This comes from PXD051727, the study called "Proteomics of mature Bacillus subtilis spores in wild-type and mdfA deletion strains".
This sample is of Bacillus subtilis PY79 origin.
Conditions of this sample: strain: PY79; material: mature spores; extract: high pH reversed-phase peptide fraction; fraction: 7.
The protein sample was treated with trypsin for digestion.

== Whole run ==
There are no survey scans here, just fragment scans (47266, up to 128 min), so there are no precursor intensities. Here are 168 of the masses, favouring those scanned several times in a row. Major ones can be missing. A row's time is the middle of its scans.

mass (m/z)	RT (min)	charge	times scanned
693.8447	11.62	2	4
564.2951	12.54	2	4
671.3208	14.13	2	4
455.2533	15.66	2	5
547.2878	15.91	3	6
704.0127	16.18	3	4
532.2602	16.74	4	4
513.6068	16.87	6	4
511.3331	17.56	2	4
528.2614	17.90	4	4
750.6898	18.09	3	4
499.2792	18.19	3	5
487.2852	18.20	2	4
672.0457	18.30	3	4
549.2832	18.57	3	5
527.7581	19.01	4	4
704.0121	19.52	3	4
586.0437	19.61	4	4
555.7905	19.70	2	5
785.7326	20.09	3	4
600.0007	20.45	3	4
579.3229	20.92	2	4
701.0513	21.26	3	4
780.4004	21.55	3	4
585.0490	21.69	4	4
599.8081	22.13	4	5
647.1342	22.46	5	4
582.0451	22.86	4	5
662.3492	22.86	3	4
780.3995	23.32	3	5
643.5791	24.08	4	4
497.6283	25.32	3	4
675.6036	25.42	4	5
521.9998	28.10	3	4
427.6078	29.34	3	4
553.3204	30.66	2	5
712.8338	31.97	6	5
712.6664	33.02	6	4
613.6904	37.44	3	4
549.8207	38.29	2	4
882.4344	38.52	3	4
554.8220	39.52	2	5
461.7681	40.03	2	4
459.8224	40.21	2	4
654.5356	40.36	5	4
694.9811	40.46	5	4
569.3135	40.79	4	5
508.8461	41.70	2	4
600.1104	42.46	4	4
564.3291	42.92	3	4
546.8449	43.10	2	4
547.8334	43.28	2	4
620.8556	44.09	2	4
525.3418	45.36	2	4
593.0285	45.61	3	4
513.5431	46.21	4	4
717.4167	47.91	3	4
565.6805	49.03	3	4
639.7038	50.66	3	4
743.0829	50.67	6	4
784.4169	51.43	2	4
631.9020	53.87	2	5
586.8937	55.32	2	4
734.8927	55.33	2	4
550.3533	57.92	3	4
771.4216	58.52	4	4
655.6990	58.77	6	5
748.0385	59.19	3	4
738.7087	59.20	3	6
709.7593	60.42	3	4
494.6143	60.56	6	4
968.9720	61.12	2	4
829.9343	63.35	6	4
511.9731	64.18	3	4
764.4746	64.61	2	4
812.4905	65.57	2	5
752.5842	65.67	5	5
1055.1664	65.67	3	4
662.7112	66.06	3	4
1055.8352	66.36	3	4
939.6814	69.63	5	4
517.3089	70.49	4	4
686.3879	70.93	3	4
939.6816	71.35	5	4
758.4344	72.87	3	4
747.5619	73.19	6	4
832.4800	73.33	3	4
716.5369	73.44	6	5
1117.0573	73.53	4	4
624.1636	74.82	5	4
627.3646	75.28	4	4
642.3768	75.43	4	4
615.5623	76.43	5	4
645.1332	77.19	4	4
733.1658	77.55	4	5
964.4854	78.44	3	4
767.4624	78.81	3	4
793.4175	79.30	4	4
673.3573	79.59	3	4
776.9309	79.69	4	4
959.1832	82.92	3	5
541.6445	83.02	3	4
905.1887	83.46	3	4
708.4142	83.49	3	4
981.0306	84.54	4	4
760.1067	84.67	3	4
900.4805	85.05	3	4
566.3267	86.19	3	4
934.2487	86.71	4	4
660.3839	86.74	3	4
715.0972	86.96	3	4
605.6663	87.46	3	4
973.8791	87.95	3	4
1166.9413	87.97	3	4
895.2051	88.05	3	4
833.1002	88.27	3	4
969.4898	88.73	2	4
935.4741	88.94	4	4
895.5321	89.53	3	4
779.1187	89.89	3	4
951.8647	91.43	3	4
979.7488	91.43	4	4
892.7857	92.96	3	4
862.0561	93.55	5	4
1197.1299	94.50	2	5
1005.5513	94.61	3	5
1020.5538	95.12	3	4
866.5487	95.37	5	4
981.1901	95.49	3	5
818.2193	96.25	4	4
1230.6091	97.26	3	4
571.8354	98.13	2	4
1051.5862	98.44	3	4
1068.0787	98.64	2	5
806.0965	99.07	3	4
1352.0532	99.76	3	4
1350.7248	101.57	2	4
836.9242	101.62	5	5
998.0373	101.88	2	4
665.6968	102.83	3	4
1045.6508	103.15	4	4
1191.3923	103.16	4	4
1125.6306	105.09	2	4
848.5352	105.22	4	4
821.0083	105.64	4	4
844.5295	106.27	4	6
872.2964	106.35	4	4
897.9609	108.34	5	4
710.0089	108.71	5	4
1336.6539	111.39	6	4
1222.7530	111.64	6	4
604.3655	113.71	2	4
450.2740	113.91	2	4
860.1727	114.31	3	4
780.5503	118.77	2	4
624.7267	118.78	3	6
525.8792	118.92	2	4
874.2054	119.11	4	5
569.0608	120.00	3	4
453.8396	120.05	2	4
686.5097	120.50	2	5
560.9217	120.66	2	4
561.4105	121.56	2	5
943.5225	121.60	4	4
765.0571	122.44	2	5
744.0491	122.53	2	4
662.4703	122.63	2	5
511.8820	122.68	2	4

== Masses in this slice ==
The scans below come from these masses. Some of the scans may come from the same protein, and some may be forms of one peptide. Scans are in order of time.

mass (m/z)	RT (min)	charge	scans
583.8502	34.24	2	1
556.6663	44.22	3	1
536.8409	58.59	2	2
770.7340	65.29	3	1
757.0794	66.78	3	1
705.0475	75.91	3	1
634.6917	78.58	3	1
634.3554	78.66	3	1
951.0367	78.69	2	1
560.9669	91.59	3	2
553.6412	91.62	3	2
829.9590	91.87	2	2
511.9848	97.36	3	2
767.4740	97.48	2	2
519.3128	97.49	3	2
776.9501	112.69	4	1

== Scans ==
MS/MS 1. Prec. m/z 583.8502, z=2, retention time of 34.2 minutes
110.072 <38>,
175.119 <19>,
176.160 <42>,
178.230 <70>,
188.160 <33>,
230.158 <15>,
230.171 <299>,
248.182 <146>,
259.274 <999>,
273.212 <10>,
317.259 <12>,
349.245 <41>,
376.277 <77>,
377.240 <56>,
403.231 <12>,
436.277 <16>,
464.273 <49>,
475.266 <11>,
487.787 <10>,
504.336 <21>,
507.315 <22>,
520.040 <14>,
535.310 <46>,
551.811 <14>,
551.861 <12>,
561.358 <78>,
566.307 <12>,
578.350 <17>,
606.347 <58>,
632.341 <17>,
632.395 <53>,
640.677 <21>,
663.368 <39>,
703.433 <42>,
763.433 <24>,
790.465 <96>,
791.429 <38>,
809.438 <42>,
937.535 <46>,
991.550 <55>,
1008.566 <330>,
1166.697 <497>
Candidate: (tmt)-FSAAGQK(tmt)
Chance of being right: 99%
Alternatives: nothing close
Assigned peaks:
376.28	y1
504.34	y2
561.36	y3
632.40	y4
703.43	y5
790.47	y6
377.24	b1
464.27	b2
535.31	b3
606.35	b4
663.37	b5
791.43	b6
349.25	a1
436.28	a2
507.32	a3
578.35	a4
763.43	a6
1166.70	precursor
230.17	tag ion

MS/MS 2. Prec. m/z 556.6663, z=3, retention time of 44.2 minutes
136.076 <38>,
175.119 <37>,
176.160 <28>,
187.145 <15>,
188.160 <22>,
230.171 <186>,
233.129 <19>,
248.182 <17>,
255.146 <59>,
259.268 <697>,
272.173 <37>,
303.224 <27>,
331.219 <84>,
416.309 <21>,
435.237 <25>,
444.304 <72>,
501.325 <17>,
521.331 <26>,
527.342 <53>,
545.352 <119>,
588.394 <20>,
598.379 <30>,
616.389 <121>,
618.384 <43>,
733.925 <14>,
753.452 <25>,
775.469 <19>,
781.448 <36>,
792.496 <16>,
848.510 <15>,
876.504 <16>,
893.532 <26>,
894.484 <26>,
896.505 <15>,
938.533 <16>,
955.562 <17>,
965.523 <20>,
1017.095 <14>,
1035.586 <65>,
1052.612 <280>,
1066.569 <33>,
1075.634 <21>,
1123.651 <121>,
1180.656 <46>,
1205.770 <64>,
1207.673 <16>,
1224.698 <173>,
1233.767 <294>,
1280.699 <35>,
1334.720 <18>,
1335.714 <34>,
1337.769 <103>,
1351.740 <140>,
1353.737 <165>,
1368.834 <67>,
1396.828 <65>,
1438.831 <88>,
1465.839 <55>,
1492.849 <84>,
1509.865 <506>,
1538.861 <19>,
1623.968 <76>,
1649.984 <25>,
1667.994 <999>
Candidate: (tmt)-TITAPYK(tmt)YPR
Chance of being right: 99%
Alternatives: nothing close
Assigned peaks:
175.12	y1
272.17	y2
435.24	y3
792.50	y4
955.56	y5
1052.61	y6
1123.65	y7
1224.70	y8
331.22	b1
444.30	b2
545.35	b3
616.39	b4
876.50	b6
1233.77	b7
1396.83	b8
255.15	y2-NH3
775.47	y4-NH3
938.53	y5-NH3
1035.59	y6-NH3
1207.67	y8-NH3
527.34	b3-H2O
598.38	b4-H2O
303.22	a1
416.31	a2
588.39	a4
848.51	a6
1205.77	a7
1368.83	a8
1667.99	precursor
618.38	int PYK(tmt)
781.45	int PYK(tmt)Y
136.08	imm. Y
230.17	tag ion

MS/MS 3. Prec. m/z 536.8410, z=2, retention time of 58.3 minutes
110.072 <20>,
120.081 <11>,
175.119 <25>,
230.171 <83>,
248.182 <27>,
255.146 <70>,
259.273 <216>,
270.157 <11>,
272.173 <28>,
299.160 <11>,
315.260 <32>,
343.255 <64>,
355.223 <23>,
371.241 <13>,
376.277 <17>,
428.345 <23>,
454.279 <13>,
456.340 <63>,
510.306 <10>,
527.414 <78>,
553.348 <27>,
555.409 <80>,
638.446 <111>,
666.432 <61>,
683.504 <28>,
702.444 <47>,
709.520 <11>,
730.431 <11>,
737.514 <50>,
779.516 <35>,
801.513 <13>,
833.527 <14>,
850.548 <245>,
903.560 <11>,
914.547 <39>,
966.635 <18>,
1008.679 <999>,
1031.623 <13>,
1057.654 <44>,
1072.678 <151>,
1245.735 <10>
Candidate: (tmt)-LIVM(ox)VPR
Chance of being right: 99%
Alternatives: nothing close
Assigned peaks:
175.12	y1
272.17	y2
371.24	y3
730.43	y6
343.26	b1
456.34	b2
555.41	b3
702.44	b4
801.51	b5
255.15	y2-NH3
454.28	y4-CH4SO
553.35	y5-CH4SO
666.43	y6-CH4SO
638.45	b4-CH4SO
737.51	b5-CH4SO
315.26	a1
428.35	a2
527.41	a3
1072.68	precursor
230.17	tag ion

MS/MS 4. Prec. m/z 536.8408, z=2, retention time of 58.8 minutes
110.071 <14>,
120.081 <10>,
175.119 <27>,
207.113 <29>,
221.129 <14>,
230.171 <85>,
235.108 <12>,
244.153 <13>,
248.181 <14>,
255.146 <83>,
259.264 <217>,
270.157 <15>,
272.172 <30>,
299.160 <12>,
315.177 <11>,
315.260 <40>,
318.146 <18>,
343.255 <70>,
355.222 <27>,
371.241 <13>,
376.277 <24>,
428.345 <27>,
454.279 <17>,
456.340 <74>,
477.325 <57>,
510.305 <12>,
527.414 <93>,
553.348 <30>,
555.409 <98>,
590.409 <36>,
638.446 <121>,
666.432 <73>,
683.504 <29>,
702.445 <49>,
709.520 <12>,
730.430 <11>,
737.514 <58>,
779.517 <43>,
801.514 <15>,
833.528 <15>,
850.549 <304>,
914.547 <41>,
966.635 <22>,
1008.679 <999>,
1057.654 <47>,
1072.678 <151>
Same precursor as scan 3. Recurring here: that scan's b2, b3, b4, b5, y1, y2, y3 and y6.
Candidate: (tmt)-LIVM(ox)VPR
Chance of being right: 99%
Alternatives: nothing close
Assigned peaks:
175.12	y1
272.17	y2
371.24	y3
730.43	y6
343.26	b1
456.34	b2
555.41	b3
702.45	b4
801.51	b5
255.15	y2-NH3
454.28	y4-CH4SO
553.35	y5-CH4SO
666.43	y6-CH4SO
638.45	b4-CH4SO
737.51	b5-CH4SO
315.26	a1
428.35	a2
527.41	a3
1072.68	precursor
230.17	tag ion

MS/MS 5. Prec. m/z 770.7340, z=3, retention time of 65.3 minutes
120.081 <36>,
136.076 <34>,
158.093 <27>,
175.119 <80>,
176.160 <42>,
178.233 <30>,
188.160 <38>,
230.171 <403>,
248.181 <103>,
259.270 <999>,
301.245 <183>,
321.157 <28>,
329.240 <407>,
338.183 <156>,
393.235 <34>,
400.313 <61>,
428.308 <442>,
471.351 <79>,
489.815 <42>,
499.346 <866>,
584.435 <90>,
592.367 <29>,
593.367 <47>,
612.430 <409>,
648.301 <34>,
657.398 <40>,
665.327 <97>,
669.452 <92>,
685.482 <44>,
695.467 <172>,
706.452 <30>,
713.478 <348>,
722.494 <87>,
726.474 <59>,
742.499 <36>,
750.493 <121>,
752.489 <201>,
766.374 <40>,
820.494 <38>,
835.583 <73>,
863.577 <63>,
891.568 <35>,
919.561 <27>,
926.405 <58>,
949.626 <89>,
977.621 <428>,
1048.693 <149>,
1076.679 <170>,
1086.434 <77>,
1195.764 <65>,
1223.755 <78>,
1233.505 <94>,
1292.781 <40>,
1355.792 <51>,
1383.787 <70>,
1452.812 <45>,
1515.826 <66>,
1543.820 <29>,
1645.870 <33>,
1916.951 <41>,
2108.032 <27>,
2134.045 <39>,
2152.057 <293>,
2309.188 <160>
Candidate: (tmt)-YK(tmt)INVFC(cam)C(cam)TPTEYR selected as M+1
Chance of being right: 99%
Alternatives: nothing close
Assigned peaks:
175.12	y1
338.18	y2
665.33	y5
766.37	y6
926.41	y7
1086.43	y8
1233.51	y9
1916.95	y13
393.24	b1
750.49	b2
863.58	b3
977.62	b4
1076.68	b5
1223.76	b6
1383.79	b7
1543.82	b8
158.09	y1-NH3
321.16	y2-NH3
648.30	y5-NH3
722.49	a2
835.58	a3
949.63	a4
1048.69	a5
1195.76	a6
1355.79	a7
1515.83	a8
2309.19	precursor
120.08	imm. F
136.08	imm. Y
230.17	tag ion

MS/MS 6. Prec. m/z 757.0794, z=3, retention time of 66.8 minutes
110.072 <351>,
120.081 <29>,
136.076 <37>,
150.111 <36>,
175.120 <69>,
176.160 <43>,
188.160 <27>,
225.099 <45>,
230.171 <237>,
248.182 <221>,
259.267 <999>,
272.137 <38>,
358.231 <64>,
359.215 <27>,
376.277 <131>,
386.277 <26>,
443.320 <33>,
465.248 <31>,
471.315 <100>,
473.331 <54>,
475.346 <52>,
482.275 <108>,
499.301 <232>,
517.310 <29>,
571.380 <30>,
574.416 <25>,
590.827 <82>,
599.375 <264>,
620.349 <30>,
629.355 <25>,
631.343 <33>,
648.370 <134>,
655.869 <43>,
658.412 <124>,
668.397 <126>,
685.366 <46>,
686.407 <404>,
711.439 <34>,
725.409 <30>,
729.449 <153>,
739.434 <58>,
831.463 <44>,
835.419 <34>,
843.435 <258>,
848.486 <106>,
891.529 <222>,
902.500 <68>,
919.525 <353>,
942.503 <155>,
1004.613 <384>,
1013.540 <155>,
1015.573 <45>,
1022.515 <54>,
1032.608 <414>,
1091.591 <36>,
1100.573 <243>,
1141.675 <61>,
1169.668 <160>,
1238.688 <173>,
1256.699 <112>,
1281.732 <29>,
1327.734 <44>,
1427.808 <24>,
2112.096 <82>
Candidate: (tmt)-RFDLSALHSAVSAGEPLNR
Chance of being right: 99%
Alternatives: nothing close
Assigned peaks:
175.12	y1
499.30	y4
685.37	y6
843.44	y8
942.50	y9
1013.54	y10
1100.57	y11
386.28	b1
648.37	b3
848.49	b5
919.53	b6
1032.61	b7
1169.67	b8
1256.70	b9
1327.73	b10
272.14	y2-NH3
482.28	y4-NH3
631.34	b3-NH3
831.46	b5-NH3
902.50	b6-NH3
1015.57	b7-NH3
1238.69	b9-H2O
891.53	a6
1004.61	a7
1141.68	a8
225.10	int HS
110.07	imm. H
120.08	imm. F
230.17	tag ion

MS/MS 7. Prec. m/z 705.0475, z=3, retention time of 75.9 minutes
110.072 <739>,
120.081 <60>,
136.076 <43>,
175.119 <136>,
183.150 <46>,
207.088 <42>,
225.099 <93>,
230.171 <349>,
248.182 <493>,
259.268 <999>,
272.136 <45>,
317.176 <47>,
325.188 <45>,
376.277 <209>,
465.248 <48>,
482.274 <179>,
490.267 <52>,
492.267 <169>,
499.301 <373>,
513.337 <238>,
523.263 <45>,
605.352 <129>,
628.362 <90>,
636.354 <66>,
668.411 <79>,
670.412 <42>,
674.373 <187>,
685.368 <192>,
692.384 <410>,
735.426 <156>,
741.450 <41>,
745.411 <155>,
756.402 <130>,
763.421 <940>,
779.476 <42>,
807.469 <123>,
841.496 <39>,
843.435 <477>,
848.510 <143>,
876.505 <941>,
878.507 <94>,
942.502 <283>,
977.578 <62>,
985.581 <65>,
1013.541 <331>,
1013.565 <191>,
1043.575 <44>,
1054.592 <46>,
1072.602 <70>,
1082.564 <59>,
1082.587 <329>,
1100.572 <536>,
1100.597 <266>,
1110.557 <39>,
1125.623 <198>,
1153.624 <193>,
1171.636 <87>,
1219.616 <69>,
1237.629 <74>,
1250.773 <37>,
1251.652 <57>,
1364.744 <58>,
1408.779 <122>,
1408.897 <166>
Compared with scan 6, this peptide measures about 156.10 Da lighter. Shared peaks include scan 6's y1, y4, y6, y8, y9, y10 and y11. Shifted by that mass: scan 6's b3 to 492.27 (b2 here), b5 to 692.38 (b4 here), b6 to 763.42 (b5 here), b7 to 876.51 (b6 here), b8 to 1013.57 (b7 here).
Candidate: (tmt)-FDLSALHSAVSAGEPLNR
Chance of being right: 99%
Alternatives: nothing close
Assigned peaks:
175.12	y1
499.30	y4
685.37	y6
756.40	y7
843.44	y8
942.50	y9
1013.54	y10
1100.57	y11
1237.63	y12
492.27	b2
605.35	b3
692.38	b4
763.42	b5
876.51	b6
1013.57	b7
1100.60	b8
1171.64	b9
272.14	y2-NH3
482.27	y4-NH3
1082.56	y11-H2O
1219.62	y12-H2O
674.37	b4-H2O
745.41	b5-H2O
1082.59	b8-H2O
1153.62	b9-H2O
735.43	a5
848.51	a6
1072.60	a8
207.09	int HS-H2O
225.10	int HS
325.19	int PLN
110.07	imm. H
120.08	imm. F
230.17	tag ion

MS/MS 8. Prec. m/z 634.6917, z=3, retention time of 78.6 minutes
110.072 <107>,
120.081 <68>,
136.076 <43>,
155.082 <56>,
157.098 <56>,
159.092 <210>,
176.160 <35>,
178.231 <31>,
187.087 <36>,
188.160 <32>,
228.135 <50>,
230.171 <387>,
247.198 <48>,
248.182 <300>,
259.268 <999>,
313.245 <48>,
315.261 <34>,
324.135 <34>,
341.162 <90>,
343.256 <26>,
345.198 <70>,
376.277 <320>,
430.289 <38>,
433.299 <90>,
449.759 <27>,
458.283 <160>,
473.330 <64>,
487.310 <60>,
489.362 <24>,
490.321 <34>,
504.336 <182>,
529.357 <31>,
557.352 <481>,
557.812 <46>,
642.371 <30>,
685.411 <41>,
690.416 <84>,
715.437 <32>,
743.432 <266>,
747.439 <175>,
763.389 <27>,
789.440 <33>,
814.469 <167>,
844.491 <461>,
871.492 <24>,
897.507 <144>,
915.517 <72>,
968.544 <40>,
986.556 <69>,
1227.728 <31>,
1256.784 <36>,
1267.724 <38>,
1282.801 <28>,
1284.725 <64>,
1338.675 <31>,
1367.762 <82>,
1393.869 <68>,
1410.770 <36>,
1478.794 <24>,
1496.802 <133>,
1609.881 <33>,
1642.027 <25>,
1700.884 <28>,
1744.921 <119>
Candidate: (tmt)-DIVWATAAPGWQK(tmt) selected as M+1
Chance of being right: 99%
Alternatives: nothing close
Assigned peaks:
376.28	y1
504.34	y2
690.42	y3
747.44	y4
844.49	y5
345.20	b1
458.28	b2
557.35	b3
743.43	b4
814.47	b5
915.52	b6
986.56	b7
487.31	y2-NH3
449.76	y6-NH3(2+)
897.51	b6-H2O
968.54	b7-H2O
430.29	a2
529.36	a3
715.44	a4
155.08	int PG
341.16	int PGW
159.09	imm. W
230.17	tag ion

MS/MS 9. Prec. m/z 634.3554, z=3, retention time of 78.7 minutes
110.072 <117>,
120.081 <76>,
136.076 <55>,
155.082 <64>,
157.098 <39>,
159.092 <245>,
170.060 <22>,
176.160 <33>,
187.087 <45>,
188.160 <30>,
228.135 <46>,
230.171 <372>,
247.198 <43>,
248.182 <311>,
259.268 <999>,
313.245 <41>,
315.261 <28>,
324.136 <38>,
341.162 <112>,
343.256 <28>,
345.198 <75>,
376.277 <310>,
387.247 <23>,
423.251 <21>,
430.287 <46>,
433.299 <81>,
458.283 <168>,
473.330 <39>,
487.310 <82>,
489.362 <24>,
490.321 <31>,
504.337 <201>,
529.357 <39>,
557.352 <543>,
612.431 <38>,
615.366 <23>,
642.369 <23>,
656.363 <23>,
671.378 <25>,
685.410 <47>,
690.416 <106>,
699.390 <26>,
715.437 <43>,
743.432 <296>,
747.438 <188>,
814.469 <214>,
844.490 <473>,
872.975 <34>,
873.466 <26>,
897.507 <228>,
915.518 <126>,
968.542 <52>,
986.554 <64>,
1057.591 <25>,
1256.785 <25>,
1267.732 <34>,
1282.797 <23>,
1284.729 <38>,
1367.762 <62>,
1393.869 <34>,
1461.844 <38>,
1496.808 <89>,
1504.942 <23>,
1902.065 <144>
Candidate: (tmt)-DIVWATAAPGWQK(tmt)
Chance of being right: 90%
Alternatives: nothing close
Assigned peaks:
376.28	y1
504.34	y2
690.42	y3
747.44	y4
844.49	y5
345.20	b1
458.28	b2
557.35	b3
743.43	b4
814.47	b5
915.52	b6
986.55	b7
1057.59	b8
487.31	y2-NH3
897.51	b6-H2O
968.54	b7-H2O
430.29	a2
529.36	a3
715.44	a4
155.08	int PG
341.16	int PGW
159.09	imm. W
230.17	tag ion

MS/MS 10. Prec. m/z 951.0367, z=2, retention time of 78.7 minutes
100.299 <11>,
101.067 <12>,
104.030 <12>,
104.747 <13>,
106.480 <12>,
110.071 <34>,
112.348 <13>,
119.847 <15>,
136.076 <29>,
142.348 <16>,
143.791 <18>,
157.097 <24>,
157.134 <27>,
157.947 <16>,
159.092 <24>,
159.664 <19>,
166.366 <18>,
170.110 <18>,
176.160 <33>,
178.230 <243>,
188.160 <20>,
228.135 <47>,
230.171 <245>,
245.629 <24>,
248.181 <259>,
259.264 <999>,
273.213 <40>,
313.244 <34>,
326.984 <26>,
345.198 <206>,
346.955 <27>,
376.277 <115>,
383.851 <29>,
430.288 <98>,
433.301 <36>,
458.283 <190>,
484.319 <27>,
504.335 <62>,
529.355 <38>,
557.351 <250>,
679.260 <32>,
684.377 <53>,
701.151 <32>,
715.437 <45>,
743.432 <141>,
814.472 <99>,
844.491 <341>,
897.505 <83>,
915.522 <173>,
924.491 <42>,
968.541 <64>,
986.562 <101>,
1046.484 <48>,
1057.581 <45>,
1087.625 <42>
The same neutral mass as scan 9, in a different charge state and at about the same time. Recurring here: scan 9's b3, b4, b5, b6, b7, y1, y2 and y5.
Candidate: (tmt)-DIVWATAAPGWQK(tmt)
Chance of being right: 99%
Alternatives: nothing close
Assigned peaks:
376.28	y1
504.34	y2
844.49	y5
345.20	b1
458.28	b2
557.35	b3
743.43	b4
814.47	b5
915.52	b6
986.56	b7
897.51	b6-H2O
968.54	b7-H2O
430.29	a2
529.36	a3
715.44	a4
159.09	imm. W
230.17	tag ion

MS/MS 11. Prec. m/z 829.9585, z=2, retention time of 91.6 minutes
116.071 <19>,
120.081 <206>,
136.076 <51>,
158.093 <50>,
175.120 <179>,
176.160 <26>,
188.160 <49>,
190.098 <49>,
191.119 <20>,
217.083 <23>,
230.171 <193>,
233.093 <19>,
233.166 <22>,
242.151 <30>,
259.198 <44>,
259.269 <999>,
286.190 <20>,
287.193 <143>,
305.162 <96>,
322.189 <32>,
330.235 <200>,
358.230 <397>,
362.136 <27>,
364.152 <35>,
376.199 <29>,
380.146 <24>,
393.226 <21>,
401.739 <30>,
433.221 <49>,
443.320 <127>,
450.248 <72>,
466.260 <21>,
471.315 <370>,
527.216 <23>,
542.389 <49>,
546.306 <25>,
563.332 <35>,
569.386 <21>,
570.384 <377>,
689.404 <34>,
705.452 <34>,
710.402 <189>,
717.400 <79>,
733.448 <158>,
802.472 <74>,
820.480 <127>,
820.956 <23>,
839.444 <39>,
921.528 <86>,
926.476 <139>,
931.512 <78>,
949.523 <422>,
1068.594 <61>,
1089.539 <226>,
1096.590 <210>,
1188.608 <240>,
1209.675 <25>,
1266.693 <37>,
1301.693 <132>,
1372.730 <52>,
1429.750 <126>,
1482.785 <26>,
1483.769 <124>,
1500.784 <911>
Candidate: (tmt)-GAIVYSEFIGAFR
Chance of being right: 99%
Alternatives: nothing close
Assigned peaks:
175.12	y1
322.19	y2
393.23	y3
450.25	y4
563.33	y5
710.40	y6
839.44	y7
926.48	y8
1089.54	y9
1188.61	y10
1301.69	y11
1372.73	y12
287.19	b1
358.23	b2
471.32	b3
570.38	b4
733.45	b5
820.48	b6
949.52	b7
1096.59	b8
1209.68	b9
1266.69	b10
158.09	y1-NH3
305.16	y2-NH3
376.20	y3-NH3
433.22	y4-NH3
546.31	y5-NH3
802.47	b6-H2O
931.51	b7-H2O
259.20	a1
330.24	a2
443.32	a3
542.39	a4
705.45	a5
921.53	a7
1068.59	a8
820.96	precursor-H2O(2+)
217.08	int SE
242.15	int IGA
362.14	int YSE-H2O
364.15	int SEF
380.15	int YSE
527.22	int YSEF
120.08	imm. F
136.08	imm. Y
230.17	tag ion

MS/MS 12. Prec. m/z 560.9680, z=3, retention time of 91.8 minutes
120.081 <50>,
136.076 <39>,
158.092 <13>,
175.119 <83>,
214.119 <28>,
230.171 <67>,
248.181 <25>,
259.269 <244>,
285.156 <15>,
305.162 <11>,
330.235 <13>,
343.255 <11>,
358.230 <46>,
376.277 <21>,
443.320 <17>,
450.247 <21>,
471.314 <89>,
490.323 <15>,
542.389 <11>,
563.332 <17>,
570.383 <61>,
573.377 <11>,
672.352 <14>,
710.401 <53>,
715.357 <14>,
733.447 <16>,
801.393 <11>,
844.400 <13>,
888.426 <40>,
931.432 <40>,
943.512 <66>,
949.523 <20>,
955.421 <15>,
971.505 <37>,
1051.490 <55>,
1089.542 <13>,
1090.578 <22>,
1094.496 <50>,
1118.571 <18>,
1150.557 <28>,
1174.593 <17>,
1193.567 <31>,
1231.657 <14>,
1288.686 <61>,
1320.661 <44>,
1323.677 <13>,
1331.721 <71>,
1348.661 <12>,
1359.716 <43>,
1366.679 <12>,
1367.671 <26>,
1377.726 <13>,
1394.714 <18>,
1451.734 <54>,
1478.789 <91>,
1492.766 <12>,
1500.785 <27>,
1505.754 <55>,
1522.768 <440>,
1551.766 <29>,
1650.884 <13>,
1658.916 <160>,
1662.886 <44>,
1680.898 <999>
Relative to scan 11, the neutral mass is about 21.98 Da heavier. Shared peaks include scan 11's b2, b3, b4, b5, y1, y4, y5 and y6. Shifted by that mass: that scan's b7 to 971.51, b8 to 1118.57, b9 to 1231.66, b10 to 1288.69, y11 to 1323.68.
Candidate: (tmt)-GAIVYSEFIGAFR with a sodium ion in place of a proton (+21.982 Da); the site is not settled
Chance of being right: 90%
Alternatives: nothing close
Assigned peaks:
175.12	y1
450.25	y4
563.33	y5
710.40	y6
1323.68	y11
1394.71	y12
358.23	b2
471.31	b3
570.38	b4
733.45	b5
971.51	b7
1118.57	b8
1231.66	b9
1288.69	b10
1359.72	b11
158.09	y1-NH3
305.16	y2-NH3
844.40	y7-NH3
931.43	y8-NH3
1094.50	y9-NH3
1193.57	y10-NH3
330.24	a2
443.32	a3
542.39	a4
943.51	a7
1090.58	a8
1331.72	a11
1680.90	precursor
120.08	imm. F
136.08	imm. Y
230.17	tag ion

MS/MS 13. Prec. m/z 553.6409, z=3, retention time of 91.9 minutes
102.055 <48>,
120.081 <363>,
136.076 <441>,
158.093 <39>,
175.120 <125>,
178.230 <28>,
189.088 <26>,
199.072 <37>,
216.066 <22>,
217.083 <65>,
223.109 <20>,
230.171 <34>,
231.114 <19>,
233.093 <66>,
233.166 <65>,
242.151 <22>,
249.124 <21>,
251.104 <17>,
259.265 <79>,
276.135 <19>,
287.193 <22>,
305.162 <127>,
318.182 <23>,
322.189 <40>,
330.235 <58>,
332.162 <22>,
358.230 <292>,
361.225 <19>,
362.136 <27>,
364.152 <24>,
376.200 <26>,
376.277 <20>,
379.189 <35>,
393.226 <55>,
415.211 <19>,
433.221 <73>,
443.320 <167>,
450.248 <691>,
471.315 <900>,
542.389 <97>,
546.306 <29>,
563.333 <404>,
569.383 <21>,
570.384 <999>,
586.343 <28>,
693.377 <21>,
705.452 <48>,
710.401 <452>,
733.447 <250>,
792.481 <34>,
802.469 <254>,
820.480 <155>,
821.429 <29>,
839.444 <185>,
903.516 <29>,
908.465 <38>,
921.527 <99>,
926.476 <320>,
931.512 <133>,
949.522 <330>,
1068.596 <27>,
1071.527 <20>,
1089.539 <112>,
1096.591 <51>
The same neutral mass as scan 11, in a different charge state and at about the same time. Recurring here: that scan's y2, y3, y4, y5, y6, y7, y8 and y9.
Candidate: (tmt)-GAIVYSEFIGAFR
Chance of being right: 99%
Alternatives: nothing close
Assigned peaks:
175.12	y1
322.19	y2
393.23	y3
450.25	y4
563.33	y5
710.40	y6
839.44	y7
926.48	y8
1089.54	y9
287.19	b1
358.23	b2
471.32	b3
570.38	b4
733.45	b5
820.48	b6
949.52	b7
1096.59	b8
158.09	y1-NH3
305.16	y2-NH3
376.20	y3-NH3
433.22	y4-NH3
546.31	y5-NH3
693.38	y6-NH3
821.43	y7-H2O
908.47	y8-H2O
1071.53	y9-H2O
802.47	b6-H2O
931.51	b7-H2O
330.24	a2
443.32	a3
542.39	a4
705.45	a5
792.48	a6
921.53	a7
1068.60	a8
189.09	int SE-CO
199.07	int SE-H2O
217.08	int SE
223.11	int YS-CO
233.09	int YS-H2O
242.15	int IGA
251.10	int YS
276.14	int GAF
318.18	int FIG
364.15	int SEF
102.06	imm. E
120.08	imm. F
136.08	imm. Y
230.17	tag ion

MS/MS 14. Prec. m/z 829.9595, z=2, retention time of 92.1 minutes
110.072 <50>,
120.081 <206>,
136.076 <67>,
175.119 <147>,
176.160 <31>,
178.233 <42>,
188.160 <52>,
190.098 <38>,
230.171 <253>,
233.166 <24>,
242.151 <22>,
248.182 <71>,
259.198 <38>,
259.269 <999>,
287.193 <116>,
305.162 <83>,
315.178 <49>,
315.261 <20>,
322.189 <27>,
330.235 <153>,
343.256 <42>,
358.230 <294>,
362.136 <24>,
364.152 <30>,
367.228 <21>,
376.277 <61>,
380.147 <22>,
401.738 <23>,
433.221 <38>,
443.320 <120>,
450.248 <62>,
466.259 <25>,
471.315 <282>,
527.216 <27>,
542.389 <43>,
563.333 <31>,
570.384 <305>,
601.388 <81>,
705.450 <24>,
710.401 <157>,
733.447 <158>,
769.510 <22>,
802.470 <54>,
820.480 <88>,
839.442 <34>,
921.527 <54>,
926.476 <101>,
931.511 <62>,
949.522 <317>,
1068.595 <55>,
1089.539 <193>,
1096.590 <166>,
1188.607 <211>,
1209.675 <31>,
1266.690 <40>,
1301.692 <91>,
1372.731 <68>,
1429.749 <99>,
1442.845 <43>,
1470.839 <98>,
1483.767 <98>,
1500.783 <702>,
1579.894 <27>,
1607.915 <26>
Same precursor as scan 11. Shared peaks include scan 11's y5, y6, y7, y8, y9, y10, y11 and y12.
Candidate: (tmt)-GAIVYSEFIGAFR
Chance of being right: 99%
Alternatives: nothing close
Assigned peaks:
175.12	y1
322.19	y2
450.25	y4
563.33	y5
710.40	y6
839.44	y7
926.48	y8
1089.54	y9
1188.61	y10
1301.69	y11
1372.73	y12
287.19	b1
358.23	b2
471.32	b3
570.38	b4
733.45	b5
820.48	b6
949.52	b7
1096.59	b8
1209.68	b9
1266.69	b10
305.16	y2-NH3
433.22	y4-NH3
802.47	b6-H2O
931.51	b7-H2O
259.20	a1
330.24	a2
443.32	a3
542.39	a4
705.45	a5
921.53	a7
1068.60	a8
242.15	int IGA
362.14	int YSE-H2O
364.15	int SEF
380.15	int YSE
527.22	int YSEF
120.08	imm. F
136.08	imm. Y
230.17	tag ion

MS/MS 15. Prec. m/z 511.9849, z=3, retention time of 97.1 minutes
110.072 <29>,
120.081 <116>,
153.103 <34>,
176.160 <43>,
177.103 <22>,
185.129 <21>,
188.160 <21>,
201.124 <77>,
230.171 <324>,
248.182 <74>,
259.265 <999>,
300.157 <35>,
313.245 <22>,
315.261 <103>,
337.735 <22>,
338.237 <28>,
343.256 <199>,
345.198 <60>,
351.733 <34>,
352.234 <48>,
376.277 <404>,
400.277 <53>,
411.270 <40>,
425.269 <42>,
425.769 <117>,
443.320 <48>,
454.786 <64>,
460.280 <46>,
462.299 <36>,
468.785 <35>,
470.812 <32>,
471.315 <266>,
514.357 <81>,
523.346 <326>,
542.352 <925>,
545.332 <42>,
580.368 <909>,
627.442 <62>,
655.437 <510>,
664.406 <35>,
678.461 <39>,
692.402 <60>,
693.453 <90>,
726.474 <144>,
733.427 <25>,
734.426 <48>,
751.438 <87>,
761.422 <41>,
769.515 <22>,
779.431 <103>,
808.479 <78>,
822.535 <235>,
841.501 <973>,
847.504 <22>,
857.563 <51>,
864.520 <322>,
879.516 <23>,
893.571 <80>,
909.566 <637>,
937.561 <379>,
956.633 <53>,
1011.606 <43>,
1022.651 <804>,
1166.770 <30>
Candidate: (tmt)-IGAALADLGFK(tmt)
Chance of being right: 99%
Alternatives: nothing close
Assigned peaks:
376.28	y1
523.35	y2
580.37	y3
693.45	y4
808.48	y5
879.52	y6
343.26	b1
400.28	b2
471.32	b3
542.35	b4
655.44	b5
726.47	b6
841.50	b7
1011.61	b9
315.26	a1
443.32	a3
514.36	a4
627.44	a5
185.13	int AL
300.16	int LAD
120.08	imm. F
230.17	tag ion

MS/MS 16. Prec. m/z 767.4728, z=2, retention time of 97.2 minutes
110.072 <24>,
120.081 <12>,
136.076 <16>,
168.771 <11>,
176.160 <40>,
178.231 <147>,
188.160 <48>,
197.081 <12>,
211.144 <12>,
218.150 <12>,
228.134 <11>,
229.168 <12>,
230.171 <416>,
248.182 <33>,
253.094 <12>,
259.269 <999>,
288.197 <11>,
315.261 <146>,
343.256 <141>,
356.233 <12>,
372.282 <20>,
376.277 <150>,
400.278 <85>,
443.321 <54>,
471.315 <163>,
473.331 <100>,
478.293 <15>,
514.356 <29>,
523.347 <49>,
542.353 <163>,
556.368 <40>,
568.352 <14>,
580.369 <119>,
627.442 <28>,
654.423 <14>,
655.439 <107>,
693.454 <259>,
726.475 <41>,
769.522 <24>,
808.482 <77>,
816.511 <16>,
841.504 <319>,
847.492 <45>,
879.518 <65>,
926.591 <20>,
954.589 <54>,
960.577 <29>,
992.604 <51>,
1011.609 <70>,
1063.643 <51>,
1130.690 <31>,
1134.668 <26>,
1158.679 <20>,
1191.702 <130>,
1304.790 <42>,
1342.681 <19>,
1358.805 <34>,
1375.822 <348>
Same neutral mass as scan 15, at another charge and at about the same time. The peaks in common include scan 15's b7, b9, y1, y2, y3, y4, y5 and y6.
Candidate: (tmt)-IGAALADLGFK(tmt)
Chance of being right: 99%
Alternatives: nothing close
Assigned peaks:
376.28	y1
523.35	y2
580.37	y3
693.45	y4
808.48	y5
879.52	y6
992.60	y7
1063.64	y8
1134.67	y9
1191.70	y10
343.26	b1
400.28	b2
471.32	b3
542.35	b4
655.44	b5
726.48	b6
841.50	b7
954.59	b8
1011.61	b9
1158.68	b10
315.26	a1
372.28	a2
443.32	a3
514.36	a4
627.44	a5
926.59	a8
1130.69	a10
120.08	imm. F
230.17	tag ion

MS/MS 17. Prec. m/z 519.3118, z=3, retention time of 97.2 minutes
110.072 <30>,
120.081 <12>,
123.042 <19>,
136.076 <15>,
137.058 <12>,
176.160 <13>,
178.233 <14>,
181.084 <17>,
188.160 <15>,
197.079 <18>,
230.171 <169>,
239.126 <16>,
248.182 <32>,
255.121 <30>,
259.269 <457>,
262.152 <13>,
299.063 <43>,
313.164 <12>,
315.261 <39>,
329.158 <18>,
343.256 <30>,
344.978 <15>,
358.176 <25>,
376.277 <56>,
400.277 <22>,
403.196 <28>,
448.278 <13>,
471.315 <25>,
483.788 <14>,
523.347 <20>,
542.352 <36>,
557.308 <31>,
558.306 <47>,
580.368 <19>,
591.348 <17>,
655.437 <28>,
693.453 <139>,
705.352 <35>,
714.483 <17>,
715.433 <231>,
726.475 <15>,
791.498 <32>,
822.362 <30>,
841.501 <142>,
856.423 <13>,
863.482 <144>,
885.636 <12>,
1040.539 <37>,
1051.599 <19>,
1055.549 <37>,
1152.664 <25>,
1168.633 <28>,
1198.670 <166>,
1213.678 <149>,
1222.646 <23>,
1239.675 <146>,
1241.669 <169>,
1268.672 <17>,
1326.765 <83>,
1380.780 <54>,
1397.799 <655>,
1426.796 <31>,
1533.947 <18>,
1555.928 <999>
Against scan 15, this peptide measures about 21.98 Da heavier. Shared peaks include that scan's b3, b4, b5, b6, y1, y2, y3 and y4. Moved by the same mass: that scan's b7 to 863.48.
Candidate: (tmt)-IGAALADLGFK(tmt) and a sodium ion in place of a proton (+21.982 Da), position not fixed by the fragments
Chance of being right: 90%
Alternatives: nothing close
Assigned peaks:
376.28	y1
523.35	y2
580.37	y3
693.45	y4
1213.68	y10
343.26	b1
400.28	b2
471.32	b3
542.35	b4
655.44	b5
726.48	b6
863.48	b7
315.26	a1
1555.93	precursor
120.08	imm. F
230.17	tag ion

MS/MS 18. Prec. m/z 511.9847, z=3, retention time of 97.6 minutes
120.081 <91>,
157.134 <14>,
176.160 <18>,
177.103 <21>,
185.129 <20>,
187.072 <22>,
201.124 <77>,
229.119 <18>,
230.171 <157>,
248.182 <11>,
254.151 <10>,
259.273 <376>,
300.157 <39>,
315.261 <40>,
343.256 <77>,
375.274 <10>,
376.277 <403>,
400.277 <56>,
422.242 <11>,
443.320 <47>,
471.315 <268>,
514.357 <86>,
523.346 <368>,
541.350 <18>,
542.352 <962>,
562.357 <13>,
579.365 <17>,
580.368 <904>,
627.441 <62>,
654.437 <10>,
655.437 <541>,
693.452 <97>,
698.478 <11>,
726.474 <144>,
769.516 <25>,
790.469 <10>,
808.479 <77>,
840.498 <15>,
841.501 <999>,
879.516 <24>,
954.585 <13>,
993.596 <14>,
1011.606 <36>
Same precursor as scan 15. Recurring here: that scan's b7, b9, y1, y2, y3, y4, y5 and y6.
Candidate: (tmt)-IGAALADLGFK(tmt)
Chance of being right: 99%
Alternatives: nothing close
Assigned peaks:
376.28	y1
523.35	y2
580.37	y3
693.45	y4
808.48	y5
879.52	y6
343.26	b1
400.28	b2
471.32	b3
542.35	b4
655.44	b5
726.47	b6
841.50	b7
954.59	b8
1011.61	b9
562.36	y3-H2O
790.47	y5-H2O
993.60	b9-H2O
315.26	a1
443.32	a3
514.36	a4
627.44	a5
698.48	a6
157.13	int AL-CO
185.13	int AL
187.07	int AD
201.12	int DL-CO
229.12	int DL
300.16	int LAD
120.08	imm. F
230.17	tag ion

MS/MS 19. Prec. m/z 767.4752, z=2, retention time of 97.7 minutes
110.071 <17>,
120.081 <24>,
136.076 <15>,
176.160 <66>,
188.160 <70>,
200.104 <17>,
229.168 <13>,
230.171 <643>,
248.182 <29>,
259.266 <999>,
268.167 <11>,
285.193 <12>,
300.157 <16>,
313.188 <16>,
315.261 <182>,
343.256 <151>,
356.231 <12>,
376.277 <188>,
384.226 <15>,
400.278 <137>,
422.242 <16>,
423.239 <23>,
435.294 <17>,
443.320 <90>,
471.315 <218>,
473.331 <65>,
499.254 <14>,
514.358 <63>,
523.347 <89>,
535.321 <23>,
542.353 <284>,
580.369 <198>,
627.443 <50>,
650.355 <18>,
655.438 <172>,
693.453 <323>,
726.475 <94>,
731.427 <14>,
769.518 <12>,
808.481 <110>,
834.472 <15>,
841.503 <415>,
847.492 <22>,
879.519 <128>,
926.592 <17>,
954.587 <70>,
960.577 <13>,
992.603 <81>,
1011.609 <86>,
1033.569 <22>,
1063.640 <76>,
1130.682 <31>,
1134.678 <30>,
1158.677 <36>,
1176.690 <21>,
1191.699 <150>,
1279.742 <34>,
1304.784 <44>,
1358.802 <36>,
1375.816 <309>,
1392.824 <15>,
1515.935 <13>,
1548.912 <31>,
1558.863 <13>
The same neutral mass as scan 15, in a different charge state. The peaks in common include that scan's b7, b9, y1, y2, y3, y4, y5 and y6.
Candidate: (tmt)-IGAALADLGFK(tmt)
Chance of being right: 99%
Alternatives: nothing close
Assigned peaks:
376.28	y1
523.35	y2
580.37	y3
693.45	y4
808.48	y5
879.52	y6
992.60	y7
1063.64	y8
1134.68	y9
1191.70	y10
343.26	b1
400.28	b2
471.32	b3
542.35	b4
655.44	b5
726.48	b6
841.50	b7
954.59	b8
1011.61	b9
1158.68	b10
315.26	a1
443.32	a3
514.36	a4
627.44	a5
926.59	a8
1130.68	a10
200.10	int GAA
300.16	int LAD
313.19	int GAAL
120.08	imm. F
230.17	tag ion

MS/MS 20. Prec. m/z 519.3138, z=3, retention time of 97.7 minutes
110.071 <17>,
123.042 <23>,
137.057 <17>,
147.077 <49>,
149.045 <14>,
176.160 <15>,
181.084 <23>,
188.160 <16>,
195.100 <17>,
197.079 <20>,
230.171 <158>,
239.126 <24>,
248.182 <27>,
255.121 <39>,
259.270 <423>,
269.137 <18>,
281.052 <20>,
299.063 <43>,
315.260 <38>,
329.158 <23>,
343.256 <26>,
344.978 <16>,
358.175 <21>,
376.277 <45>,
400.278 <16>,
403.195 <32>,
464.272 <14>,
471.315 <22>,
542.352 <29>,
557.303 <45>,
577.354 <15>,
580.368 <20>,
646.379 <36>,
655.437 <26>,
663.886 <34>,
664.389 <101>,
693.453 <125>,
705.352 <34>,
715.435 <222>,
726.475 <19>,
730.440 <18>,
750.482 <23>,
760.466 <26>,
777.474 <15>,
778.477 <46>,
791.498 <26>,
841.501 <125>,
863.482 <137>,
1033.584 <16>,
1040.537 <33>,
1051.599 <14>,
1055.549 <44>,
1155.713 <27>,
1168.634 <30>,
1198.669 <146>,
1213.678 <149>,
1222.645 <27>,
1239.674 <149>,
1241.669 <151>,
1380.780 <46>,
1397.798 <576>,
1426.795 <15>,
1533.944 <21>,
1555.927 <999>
Candidate: (tmt)-IGAALADLGFK(tmt), carrying a sodium ion in place of a proton (+21.982 Da) at an undetermined site
Chance of being right: 40%
Alternatives: nothing close
Assigned peaks:
376.28	y1
580.37	y3
693.45	y4
1213.68	y10
343.26	b1
400.28	b2
471.32	b3
542.35	b4
655.44	b5
726.48	b6
863.48	b7
1033.58	b9
315.26	a1
1555.93	precursor
230.17	tag ion

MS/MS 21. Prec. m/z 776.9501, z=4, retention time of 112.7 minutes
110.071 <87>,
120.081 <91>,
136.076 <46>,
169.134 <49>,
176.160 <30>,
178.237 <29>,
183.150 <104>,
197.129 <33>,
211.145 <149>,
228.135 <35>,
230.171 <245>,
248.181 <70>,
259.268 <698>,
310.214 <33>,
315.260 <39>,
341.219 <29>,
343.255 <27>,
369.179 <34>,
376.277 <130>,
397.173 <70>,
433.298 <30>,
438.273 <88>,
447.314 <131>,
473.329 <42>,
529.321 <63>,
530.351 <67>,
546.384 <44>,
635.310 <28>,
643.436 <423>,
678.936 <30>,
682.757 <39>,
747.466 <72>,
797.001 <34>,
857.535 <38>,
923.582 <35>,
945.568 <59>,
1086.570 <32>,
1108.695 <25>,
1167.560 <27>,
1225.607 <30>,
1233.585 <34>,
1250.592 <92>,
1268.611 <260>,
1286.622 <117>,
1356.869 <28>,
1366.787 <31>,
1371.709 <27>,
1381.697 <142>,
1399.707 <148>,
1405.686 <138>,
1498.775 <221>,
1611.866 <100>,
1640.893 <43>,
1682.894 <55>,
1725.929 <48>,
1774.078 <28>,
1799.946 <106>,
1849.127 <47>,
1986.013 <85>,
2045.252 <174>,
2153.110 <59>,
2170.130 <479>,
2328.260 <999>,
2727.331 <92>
Candidate: no confident match

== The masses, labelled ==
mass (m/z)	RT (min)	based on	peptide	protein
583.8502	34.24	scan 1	(tmt)-FSAAGQK(tmt)	ytcI
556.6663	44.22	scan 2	(tmt)-TITAPYK(tmt)YPR	ytcI
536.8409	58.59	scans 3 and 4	(tmt)-LIVM(ox)VPR	ytcI
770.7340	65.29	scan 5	(tmt)-YK(tmt)INVFC(cam)C(cam)TPTEYR selected as M+1	ytcI
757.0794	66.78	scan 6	(tmt)-RFDLSALHSAVSAGEPLNR	ytcI
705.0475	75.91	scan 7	(tmt)-FDLSALHSAVSAGEPLNR	ytcI
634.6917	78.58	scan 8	(tmt)-DIVWATAAPGWQK(tmt) selected as M+1	ytcI
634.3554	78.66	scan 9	(tmt)-DIVWATAAPGWQK(tmt)	ytcI
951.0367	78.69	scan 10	(tmt)-DIVWATAAPGWQK(tmt)	ytcI
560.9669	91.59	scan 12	(tmt)-GAIVYSEFIGAFR and a sodium ion in place of a proton (+21.982 Da), position not fixed by the fragments	ytcI
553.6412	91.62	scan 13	(tmt)-GAIVYSEFIGAFR	ytcI
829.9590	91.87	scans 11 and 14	(tmt)-GAIVYSEFIGAFR	ytcI
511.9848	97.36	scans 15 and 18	(tmt)-IGAALADLGFK(tmt)	ytcI
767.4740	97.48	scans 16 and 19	(tmt)-IGAALADLGFK(tmt)	ytcI
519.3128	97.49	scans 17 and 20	(tmt)-IGAALADLGFK(tmt) with a sodium ion in place of a proton (+21.982 Da) (unlocalised)	ytcI
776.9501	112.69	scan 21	unknown	-

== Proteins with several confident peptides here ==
- Scans 1, 2, 3, 4, 5, 6, 7, 8, 9, 10, 11, 12, 13, 14, 15, 16, 17, 18 and 19: 9 peptides of Uncharacterized acyl--CoA ligase YtcI (ytcI, C0SPB0). These scans cover residues 22-28, 55-65, 70-76, 117-129, 213-225, 260-273, 283-301 and 486-495 of its 529 residues. Scan 20 may belong here too.